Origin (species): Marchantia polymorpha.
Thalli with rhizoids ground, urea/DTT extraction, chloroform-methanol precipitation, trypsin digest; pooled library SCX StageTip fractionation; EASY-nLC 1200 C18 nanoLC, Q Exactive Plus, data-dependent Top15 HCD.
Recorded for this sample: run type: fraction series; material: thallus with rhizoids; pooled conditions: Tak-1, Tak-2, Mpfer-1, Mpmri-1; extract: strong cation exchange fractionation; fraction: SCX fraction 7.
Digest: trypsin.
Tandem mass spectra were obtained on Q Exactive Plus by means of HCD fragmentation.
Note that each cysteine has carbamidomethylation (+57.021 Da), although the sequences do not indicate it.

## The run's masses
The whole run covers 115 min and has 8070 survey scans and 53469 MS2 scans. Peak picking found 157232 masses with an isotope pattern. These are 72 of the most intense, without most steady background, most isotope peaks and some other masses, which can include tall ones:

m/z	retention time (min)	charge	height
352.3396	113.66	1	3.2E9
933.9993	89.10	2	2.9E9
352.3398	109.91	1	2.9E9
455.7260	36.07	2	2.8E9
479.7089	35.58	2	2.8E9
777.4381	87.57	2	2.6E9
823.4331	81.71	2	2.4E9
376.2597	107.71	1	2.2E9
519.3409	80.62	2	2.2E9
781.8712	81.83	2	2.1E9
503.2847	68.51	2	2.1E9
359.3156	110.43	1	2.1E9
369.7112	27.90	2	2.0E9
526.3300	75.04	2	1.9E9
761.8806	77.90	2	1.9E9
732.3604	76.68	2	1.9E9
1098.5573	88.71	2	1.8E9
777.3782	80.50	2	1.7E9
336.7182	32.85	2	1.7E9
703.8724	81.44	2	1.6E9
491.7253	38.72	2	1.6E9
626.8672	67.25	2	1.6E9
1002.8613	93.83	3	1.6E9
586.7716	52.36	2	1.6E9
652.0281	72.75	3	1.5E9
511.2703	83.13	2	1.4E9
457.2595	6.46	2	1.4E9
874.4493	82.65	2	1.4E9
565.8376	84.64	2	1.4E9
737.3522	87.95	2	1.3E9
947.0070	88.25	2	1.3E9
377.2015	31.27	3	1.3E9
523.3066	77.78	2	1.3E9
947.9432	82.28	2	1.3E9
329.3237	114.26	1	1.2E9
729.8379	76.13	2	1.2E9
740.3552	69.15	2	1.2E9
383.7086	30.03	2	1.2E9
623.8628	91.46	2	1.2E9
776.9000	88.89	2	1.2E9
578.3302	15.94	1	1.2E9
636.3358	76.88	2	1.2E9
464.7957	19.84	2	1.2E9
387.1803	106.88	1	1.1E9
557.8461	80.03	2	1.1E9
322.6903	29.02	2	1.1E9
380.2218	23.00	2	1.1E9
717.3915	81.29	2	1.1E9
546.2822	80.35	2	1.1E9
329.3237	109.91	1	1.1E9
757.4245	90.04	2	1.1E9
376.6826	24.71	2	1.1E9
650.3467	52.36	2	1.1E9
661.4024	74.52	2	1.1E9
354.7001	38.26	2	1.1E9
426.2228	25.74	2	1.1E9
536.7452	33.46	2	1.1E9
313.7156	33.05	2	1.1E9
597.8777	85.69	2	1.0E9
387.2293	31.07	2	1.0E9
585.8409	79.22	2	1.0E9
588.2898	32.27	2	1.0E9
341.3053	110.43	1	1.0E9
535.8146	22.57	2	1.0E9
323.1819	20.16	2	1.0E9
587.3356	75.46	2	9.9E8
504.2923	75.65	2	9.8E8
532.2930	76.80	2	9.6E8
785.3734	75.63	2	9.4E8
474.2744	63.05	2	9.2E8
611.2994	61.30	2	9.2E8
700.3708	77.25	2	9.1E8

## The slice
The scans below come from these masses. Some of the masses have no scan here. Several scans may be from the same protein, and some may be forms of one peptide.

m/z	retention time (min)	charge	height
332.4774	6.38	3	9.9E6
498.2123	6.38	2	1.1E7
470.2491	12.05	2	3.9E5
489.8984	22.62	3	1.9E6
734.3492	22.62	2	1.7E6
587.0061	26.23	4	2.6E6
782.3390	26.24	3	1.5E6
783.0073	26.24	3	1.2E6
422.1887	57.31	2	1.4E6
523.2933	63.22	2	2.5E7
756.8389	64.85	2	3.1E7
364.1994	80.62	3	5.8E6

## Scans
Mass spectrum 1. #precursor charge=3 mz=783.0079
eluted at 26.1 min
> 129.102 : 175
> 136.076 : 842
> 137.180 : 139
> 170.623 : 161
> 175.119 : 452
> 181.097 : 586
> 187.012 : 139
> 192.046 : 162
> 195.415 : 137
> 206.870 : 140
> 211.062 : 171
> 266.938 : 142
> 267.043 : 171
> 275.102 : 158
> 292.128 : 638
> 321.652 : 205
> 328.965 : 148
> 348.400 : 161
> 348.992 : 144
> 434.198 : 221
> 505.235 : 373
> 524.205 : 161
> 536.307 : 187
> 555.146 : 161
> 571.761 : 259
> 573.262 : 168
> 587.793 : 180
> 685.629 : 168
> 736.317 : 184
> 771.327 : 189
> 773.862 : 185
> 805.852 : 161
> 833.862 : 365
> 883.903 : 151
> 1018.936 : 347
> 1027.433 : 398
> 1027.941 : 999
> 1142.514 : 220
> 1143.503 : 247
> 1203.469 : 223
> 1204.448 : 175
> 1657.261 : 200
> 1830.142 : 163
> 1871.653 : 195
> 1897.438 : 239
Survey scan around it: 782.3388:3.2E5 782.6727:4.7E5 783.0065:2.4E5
Interpreted peaks: y1+ +R = 175.119, y4+ +GSD = 434.198, y5+ +A = 505.235, y6++ +H = 321.652, y11+ = 1142.514, y11++ = 571.761, y14++ +EEA = 736.317, y20++ = 1027.433, b2+ +YQ = 292.128, y20-NH3++ = 1018.936, b2-NH3+ = 275.102, imm Y = 136.076, y20++ isotope = 1027.941
Possible identities: {"YQSSDVGHEEAPSTSQHAGSDR selected as M+2": 0.90}
From: Pre-mRNA polyadenylation factor Fip1 domain-containing protein (Mp_5g14310, A0AAF6BIA1)

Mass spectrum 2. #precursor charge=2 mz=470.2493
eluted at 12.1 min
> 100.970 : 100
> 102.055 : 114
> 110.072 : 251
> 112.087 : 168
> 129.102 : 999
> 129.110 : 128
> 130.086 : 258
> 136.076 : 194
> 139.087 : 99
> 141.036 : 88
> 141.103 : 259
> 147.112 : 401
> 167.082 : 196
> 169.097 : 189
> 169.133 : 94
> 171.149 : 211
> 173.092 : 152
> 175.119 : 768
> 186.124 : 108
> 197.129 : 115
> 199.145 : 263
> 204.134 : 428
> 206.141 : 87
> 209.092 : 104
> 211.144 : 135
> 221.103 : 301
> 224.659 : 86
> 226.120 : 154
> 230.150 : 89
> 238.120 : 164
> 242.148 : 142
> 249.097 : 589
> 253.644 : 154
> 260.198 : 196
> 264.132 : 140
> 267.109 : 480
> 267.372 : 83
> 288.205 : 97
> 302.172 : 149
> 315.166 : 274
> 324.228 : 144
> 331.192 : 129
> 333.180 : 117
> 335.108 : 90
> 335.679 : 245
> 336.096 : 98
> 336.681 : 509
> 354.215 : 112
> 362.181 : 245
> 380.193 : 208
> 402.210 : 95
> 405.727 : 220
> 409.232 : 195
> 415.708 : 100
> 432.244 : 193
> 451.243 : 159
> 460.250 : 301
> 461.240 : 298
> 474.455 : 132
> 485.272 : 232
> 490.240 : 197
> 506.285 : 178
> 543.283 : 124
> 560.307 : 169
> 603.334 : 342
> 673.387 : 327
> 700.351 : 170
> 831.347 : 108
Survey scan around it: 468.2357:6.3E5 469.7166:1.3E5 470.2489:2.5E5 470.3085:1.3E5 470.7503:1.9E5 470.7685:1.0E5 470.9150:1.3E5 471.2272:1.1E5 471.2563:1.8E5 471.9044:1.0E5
Interpreted peaks: y1+ +K = 147.112, y2+ +G = 204.134, y3+ +E = 333.180, y4+ +V = 432.244, y5+ +Q = 560.307, y6+ +I = 673.387, y7++ +H = 405.727, b2+ +EH = 267.109, b3+ +I = 380.193, y1-H2O+ = 129.102, y1-NH3+ = 130.086, y2-H2O+ = 186.124, y3-H2O+ = 315.166, y5-NH3+ = 543.283, b2-H2O+ = 249.097, b3-H2O+ = 362.181, b4-H2O+ = 490.240, a1+ = 102.055, precursor-H2O++ = 461.240, imm H = 110.072
Possible identities: {"EHIQVEGK": 0.99}
From: Histone-lysine N-methyltransferase (AXG93_1862s1070, A0A176W7U9)

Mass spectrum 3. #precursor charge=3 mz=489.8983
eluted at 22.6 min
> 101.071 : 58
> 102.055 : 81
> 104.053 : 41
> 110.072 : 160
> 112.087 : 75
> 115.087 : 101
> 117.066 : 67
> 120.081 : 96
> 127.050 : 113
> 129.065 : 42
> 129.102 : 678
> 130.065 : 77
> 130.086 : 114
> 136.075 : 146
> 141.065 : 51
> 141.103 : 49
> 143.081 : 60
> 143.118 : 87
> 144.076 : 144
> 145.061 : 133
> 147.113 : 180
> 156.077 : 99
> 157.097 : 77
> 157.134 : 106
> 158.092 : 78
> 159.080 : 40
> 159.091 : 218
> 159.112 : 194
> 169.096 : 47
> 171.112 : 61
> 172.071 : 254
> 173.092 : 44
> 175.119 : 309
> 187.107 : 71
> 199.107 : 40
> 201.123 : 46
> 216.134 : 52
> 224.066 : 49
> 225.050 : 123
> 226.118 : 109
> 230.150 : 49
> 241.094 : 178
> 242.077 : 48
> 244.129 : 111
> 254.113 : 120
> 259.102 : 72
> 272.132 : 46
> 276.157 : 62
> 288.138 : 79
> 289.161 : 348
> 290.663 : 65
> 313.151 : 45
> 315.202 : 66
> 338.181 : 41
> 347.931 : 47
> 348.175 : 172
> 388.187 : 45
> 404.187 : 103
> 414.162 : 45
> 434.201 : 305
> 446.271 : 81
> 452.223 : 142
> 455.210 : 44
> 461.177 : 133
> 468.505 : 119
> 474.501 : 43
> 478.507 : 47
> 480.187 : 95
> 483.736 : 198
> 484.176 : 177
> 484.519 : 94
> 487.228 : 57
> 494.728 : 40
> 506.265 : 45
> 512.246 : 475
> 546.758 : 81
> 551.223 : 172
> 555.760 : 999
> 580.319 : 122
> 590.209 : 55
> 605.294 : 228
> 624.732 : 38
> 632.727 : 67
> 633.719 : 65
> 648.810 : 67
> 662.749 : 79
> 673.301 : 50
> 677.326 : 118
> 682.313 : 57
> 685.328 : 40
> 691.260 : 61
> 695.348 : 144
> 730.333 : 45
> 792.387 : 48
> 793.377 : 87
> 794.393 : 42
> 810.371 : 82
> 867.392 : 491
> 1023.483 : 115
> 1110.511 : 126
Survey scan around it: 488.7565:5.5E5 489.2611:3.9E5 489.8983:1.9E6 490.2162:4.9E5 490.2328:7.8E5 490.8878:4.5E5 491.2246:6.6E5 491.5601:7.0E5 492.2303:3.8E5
Interpreted peaks: y1+ +R = 175.119, y2+ +Y = 338.181, y3+ +N = 452.223, y4+ +K = 580.319, y4++ = 290.663, y5+ +D = 695.348, y5++ = 348.175, y6+ +D = 810.371, y7+ +G = 867.392, y7++ = 434.201, y8++ +V = 483.736, y9+ +G = 1023.483, y9++ = 512.246, y10+ +S = 1110.511, y10++ = 555.760, y11++ +V = 605.294, y12++ +S = 648.810, y13++ +G = 677.326, b2+ +NG = 172.071, b3+ +S = 259.102, y1-NH3+ = 158.092, y10-H2O++ = 546.758, b3-H2O+ = 241.094, b3-NH3+ = 242.077, a2+ = 144.076, int GS-CO = 117.066, int GS-H2O = 127.050, int GV-CO = 129.102, int GS = 145.061, int GV = 157.097, int SV-CO = 159.112, int SV-H2O = 169.096, int SV = 187.107, int DK-CO = 216.134, int DK = 244.129, imm R-NH3 = 112.087, imm Y = 136.075
Possible identities: {"NGSVSGVGDDKNYR": 0.99}
From: Pre-mRNA polyadenylation factor Fip1 domain-containing protein (Mp_5g14310, A0AAF6BIA1)

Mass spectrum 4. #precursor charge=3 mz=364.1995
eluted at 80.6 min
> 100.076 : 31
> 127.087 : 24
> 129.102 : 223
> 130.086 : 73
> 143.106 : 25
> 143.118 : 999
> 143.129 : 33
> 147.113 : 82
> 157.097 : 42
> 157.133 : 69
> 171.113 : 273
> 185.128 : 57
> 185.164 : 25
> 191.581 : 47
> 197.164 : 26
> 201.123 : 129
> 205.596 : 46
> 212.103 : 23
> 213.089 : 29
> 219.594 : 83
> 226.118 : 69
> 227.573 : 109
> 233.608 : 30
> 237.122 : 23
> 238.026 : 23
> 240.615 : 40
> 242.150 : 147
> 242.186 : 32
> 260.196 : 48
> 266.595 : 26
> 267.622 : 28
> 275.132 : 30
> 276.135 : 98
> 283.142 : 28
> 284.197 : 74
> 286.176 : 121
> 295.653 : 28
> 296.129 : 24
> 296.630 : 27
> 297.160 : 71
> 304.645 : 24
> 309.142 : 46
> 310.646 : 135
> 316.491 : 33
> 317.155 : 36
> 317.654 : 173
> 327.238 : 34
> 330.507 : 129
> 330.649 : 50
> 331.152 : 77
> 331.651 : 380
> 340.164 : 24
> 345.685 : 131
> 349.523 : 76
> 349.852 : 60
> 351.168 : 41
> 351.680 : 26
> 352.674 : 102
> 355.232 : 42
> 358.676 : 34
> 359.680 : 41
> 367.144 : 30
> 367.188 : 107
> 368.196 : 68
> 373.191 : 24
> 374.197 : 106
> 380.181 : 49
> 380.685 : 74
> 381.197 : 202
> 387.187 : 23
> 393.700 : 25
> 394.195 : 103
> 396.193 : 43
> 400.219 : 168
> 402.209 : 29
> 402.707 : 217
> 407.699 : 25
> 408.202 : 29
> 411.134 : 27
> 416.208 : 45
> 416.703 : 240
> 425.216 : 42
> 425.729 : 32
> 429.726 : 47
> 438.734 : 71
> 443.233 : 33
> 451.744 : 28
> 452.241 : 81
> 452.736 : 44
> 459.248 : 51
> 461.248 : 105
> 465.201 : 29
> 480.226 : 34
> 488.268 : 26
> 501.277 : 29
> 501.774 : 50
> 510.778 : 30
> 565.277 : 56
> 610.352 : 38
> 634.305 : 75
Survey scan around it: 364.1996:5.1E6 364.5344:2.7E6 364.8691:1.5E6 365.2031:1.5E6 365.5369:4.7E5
Interpreted peaks: nothing assigned
Possible identities: not identified

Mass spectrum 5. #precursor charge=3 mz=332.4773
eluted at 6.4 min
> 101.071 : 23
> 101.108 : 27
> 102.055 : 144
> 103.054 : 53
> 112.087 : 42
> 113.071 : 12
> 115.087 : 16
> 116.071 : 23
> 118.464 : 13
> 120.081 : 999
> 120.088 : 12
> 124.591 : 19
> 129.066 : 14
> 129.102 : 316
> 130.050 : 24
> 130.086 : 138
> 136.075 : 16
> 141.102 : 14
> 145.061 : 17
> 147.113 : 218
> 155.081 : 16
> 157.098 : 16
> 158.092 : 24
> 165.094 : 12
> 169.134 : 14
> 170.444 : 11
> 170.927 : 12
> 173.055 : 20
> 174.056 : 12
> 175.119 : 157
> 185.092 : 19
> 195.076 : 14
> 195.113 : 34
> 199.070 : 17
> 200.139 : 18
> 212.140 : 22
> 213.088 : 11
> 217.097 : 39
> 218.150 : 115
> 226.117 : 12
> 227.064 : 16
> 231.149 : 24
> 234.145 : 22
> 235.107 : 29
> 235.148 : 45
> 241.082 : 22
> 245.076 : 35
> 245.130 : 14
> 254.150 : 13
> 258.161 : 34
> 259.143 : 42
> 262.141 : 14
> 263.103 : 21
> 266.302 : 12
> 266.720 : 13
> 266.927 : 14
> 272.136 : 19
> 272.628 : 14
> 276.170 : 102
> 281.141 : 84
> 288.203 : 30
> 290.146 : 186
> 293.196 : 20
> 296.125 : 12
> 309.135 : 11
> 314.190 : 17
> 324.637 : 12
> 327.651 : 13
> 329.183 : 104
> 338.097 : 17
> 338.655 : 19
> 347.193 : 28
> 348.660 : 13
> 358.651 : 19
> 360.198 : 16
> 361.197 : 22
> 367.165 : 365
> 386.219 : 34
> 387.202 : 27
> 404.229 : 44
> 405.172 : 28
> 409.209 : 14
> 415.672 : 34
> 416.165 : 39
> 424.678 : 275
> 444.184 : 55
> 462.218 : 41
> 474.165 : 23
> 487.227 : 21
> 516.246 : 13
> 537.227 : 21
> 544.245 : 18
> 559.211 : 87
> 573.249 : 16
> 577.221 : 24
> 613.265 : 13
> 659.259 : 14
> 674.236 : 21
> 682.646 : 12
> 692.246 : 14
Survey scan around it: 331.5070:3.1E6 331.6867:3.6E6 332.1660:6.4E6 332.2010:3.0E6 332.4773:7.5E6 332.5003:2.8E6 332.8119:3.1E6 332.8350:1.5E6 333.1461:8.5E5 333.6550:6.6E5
Interpreted peaks: y1+ +R = 175.119, y2+ +D = 290.146, y3+ +D = 405.172, y4++ +R = 281.141, y5++ +D = 338.655, y6++ +G = 367.165, y7++ +D = 424.678, b2+ +FD = 263.103, y1-NH3+ = 158.092, y2-H2O+ = 272.136, y4-NH3+ = 544.245, y4-NH3++ = 272.628, y6-NH3++ = 358.651, y7-H2O++ = 415.672, y7-NH3++ = 416.165, a2+ = 235.107, int DG-CO = 145.061, int DG = 173.055, int DGDR = 444.184, imm R-NH3 = 112.087, imm F = 120.081
Possible identities: {"FDGDRDDR": 0.99}
From: Uncharacterized protein (Mp_6g21420, A0AAF6BUI6)

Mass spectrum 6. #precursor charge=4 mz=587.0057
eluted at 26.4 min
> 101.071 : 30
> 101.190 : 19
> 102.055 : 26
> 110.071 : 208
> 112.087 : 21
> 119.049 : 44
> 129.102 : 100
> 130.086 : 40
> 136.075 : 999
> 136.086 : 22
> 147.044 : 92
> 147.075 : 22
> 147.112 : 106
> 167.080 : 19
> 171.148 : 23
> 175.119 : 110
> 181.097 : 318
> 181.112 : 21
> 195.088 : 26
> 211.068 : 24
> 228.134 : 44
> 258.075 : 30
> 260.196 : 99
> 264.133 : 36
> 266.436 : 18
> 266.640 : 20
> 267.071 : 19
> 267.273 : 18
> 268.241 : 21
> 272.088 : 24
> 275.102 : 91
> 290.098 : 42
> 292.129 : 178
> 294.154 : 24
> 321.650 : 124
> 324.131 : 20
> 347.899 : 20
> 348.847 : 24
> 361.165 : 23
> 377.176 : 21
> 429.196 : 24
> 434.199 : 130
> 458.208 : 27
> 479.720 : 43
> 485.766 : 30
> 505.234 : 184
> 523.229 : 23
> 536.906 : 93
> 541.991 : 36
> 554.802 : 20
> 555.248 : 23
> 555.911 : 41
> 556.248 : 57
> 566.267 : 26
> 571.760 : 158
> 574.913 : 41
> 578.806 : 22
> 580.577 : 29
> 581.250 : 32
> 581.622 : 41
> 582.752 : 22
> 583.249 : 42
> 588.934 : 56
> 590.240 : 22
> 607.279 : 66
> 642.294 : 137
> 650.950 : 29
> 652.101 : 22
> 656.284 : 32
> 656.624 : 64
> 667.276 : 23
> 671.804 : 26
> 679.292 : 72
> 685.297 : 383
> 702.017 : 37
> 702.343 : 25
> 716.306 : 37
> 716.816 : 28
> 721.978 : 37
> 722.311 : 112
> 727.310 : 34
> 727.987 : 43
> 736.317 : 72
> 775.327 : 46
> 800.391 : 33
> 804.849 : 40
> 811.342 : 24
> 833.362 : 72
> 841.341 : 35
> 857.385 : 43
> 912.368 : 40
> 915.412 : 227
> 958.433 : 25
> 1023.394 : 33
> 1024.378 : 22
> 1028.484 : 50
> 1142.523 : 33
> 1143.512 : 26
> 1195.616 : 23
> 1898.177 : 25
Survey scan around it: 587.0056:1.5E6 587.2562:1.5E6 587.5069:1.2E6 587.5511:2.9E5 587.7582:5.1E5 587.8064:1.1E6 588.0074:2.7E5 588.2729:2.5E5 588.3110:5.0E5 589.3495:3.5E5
Interpreted peaks: y1+ +R = 175.119, y3+ +SD = 377.176, y4+ +G = 434.199, y5+ +A = 505.234, y6+ +H = 642.294, y6++ = 321.650, y8+ +SQ = 857.385, y8++ = 429.196, y9+ +T = 958.433, y9++ = 479.720, y10++ +S = 523.229, y11+ +P = 1142.523, y11++ = 571.760, y12++ +A = 607.279, y13++ +E = 671.804, y14++ +E = 736.317, y15++ +H = 804.849, y15+++ = 536.906, y16++ +G = 833.362, y16+++ = 555.911, y17+++ +V = 588.934, y19+++ +SD = 656.284, y20+++ +S = 685.297, y21+++ +Q = 727.987, b2+ +YQ = 292.129, y14-H2O++ = 727.310, b2-NH3+ = 275.102, b17-NH3++ = 912.368, a2+ = 264.133, precursor-NH3++++ = 582.752, int GH = 195.088, int SSD-H2O = 272.088, int SSD = 290.098, int VGH = 294.154, int GHE = 324.131, imm Q = 101.071, imm E = 102.055, imm H = 110.071, imm R-NH3 = 112.087, imm Y = 136.075, y16+++ isotope = 556.248, y19+++ isotope = 656.624
Possible identities: {"YQSSDVGHEEAPSTSQHAGSDR": 0.99}
From: Pre-mRNA polyadenylation factor Fip1 domain-containing protein (Mp_5g14310, A0AAF6BIA1)

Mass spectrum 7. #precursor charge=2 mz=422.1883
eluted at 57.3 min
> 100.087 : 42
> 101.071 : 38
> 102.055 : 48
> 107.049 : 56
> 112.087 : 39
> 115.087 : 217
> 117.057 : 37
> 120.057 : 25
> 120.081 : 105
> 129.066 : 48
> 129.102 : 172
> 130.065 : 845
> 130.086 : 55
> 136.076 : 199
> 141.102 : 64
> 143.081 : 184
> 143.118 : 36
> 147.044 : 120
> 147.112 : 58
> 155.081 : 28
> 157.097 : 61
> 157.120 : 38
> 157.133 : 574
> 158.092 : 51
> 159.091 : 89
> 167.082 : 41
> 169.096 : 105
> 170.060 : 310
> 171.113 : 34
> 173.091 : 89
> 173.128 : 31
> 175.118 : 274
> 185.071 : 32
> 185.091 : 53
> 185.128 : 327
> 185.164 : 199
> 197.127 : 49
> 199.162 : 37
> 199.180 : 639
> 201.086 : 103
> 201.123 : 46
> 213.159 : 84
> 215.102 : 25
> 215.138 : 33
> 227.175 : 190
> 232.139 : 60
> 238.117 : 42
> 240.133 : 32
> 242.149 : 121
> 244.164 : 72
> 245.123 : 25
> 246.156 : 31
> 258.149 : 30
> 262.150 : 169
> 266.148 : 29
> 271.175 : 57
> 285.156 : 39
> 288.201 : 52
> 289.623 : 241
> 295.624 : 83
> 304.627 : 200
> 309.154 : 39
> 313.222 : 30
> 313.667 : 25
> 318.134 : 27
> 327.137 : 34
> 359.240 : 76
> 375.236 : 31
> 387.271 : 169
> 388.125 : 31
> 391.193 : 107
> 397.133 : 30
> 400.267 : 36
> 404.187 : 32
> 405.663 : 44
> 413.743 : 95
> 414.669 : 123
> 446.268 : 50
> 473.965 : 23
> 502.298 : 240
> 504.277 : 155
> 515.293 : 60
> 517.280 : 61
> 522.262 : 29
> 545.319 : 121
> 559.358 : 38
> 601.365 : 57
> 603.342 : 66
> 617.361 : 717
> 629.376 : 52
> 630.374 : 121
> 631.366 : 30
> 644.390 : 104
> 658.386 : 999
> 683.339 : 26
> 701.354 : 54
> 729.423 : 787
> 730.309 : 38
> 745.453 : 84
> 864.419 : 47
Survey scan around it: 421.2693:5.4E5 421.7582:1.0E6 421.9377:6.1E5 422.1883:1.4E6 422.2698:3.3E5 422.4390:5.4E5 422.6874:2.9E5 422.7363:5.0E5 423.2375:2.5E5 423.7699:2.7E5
Interpreted peaks: nothing assigned
Possible identities: no confident match
Several fragments fit a peptide of similar m/z: IAGVDVLR, 2+, precursor 421.76. Ions: y1+ = 175.118, b2+ = 185.128, b3+ = 242.149, y2+ = 288.201, y3+ = 387.271, y4+ = 502.298, y5+ = 601.365, y6+ = 658.386, y7+ = 729.423

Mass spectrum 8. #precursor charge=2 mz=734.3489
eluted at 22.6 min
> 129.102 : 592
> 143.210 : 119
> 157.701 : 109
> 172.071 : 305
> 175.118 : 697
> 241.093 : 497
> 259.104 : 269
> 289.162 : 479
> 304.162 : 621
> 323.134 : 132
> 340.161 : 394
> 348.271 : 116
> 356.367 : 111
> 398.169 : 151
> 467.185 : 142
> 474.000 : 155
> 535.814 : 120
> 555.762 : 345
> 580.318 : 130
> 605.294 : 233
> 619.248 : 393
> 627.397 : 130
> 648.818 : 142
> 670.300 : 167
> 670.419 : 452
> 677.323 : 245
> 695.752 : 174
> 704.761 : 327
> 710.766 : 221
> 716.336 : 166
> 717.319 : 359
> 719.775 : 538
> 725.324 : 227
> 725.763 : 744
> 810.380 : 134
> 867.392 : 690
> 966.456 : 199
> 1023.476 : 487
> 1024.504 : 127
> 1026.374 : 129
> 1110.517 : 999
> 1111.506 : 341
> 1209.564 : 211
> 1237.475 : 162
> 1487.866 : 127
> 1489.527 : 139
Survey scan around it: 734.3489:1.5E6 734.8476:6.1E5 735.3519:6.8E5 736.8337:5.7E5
The same neutral mass as scan 3, at another charge and at about the same time. The peaks in common include scan 3's y6+, y7+, y9+, y10+, y10++, y11++, y12++ and y13++.
Interpreted peaks: y1+ +R = 175.118, y4+ +KNY = 580.318, y6+ +DD = 810.380, y7+ +G = 867.392, y8+ +V = 966.456, y9+ +G = 1023.476, y10+ +S = 1110.517, y10++ = 555.762, y11++ +V = 605.294, y12++ +S = 648.818, y13++ +G = 677.323, b2+ +NG = 172.071, b3+ +S = 259.104, b3-H2O+ = 241.093, b4-H2O+ = 340.161
Possible identities: {"NGSVSGVGDDKNYR": 0.90}
From: Pre-mRNA polyadenylation factor Fip1 domain-containing protein (Mp_5g14310, A0AAF6BIA1)

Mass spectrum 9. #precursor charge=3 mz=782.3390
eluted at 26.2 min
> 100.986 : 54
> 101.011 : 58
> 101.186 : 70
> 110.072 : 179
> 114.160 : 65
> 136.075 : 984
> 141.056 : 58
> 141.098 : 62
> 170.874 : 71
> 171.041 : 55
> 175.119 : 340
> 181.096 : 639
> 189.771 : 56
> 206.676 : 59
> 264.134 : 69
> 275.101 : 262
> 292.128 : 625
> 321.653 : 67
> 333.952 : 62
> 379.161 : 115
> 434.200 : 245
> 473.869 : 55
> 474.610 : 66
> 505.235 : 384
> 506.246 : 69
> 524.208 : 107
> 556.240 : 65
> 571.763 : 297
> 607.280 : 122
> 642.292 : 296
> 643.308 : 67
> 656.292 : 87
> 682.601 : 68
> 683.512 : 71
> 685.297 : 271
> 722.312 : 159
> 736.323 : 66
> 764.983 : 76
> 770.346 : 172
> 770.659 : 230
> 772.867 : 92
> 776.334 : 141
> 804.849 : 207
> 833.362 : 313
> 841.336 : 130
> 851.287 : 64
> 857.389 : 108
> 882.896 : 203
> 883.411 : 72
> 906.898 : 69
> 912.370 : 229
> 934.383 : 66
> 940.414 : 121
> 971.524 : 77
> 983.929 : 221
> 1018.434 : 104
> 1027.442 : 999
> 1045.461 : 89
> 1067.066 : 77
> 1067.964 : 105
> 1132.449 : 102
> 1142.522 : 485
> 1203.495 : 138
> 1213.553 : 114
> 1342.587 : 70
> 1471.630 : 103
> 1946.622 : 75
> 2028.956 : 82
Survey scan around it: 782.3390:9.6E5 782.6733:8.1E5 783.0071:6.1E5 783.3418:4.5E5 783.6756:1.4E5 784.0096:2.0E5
The same neutral mass as scan 6, in a different charge state and at about the same time. Shared peaks include that scan's y6++, y8+, y11+, y11++, y12++, y14++, y15++ and y16++.
Interpreted peaks: y1+ +R = 175.119, y4+ +GSD = 434.200, y5+ +A = 505.235, y6+ +H = 642.292, y6++ = 321.653, y7+ +Q = 770.346, y8+ +S = 857.389, y10+ +ST = 1045.461, y11+ +P = 1142.522, y11++ = 571.763, y12+ +A = 1213.553, y12++ = 607.280, y13+ +E = 1342.587, y14+ +E = 1471.630, y14++ = 736.323, y15++ +H = 804.849, y16++ +G = 833.362, y17++ +V = 882.896, y18++ +D = 940.414, y19++ +S = 983.929, y20++ +S = 1027.442, b2+ +YQ = 292.128, b3+ +S = 379.161, b10+ = 1132.449, b11+ +A = 1203.495, y20-H2O++ = 1018.434, b2-NH3+ = 275.101, b13-H2O++ = 685.297, b17-NH3++ = 912.370, a2+ = 264.134, precursor-H2O+++ = 776.334, imm H = 110.072, imm Y = 136.075
Possible identities: {"YQSSDVGHEEAPSTSQHAGSDR": 0.99}
From: Pre-mRNA polyadenylation factor Fip1 domain-containing protein (Mp_5g14310, A0AAF6BIA1)

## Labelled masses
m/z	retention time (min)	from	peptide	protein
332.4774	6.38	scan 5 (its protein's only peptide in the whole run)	FDGDRDDR	Uncharacterized protein (A0AAF6BUI6) (rests on one peptide)
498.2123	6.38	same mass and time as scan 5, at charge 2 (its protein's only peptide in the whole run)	FDGDRDDR	Uncharacterized protein (A0AAF6BUI6) (rests on one peptide)
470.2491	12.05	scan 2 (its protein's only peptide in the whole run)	EHIQVEGK	Histone-lysine N-methyltransferase (A0A176W7U9) (rests on one peptide)
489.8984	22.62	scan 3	NGSVSGVGDDKNYR	Pre-mRNA polyadenylation factor Fip1 domain-containing protein (A0AAF6BIA1)
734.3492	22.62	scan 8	NGSVSGVGDDKNYR	Pre-mRNA polyadenylation factor Fip1 domain-containing protein (A0AAF6BIA1)
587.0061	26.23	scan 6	YQSSDVGHEEAPSTSQHAGSDR	Pre-mRNA polyadenylation factor Fip1 domain-containing protein (A0AAF6BIA1)
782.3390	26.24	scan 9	YQSSDVGHEEAPSTSQHAGSDR	Pre-mRNA polyadenylation factor Fip1 domain-containing protein (A0AAF6BIA1)
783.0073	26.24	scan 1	YQSSDVGHEEAPSTSQHAGSDR selected as M+2	Pre-mRNA polyadenylation factor Fip1 domain-containing protein (A0AAF6BIA1)
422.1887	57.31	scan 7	unassigned	-
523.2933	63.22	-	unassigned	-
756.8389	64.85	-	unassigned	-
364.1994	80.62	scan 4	unassigned	-

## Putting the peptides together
- Scans 1, 3, 6, 8 and 9: 2 peptides of Pre-mRNA polyadenylation factor Fip1 domain-containing protein (Mp_5g14310, A0AAF6BIA1). These scans cover residues 1223-1236 and 1356-1377 of its 1487 residues.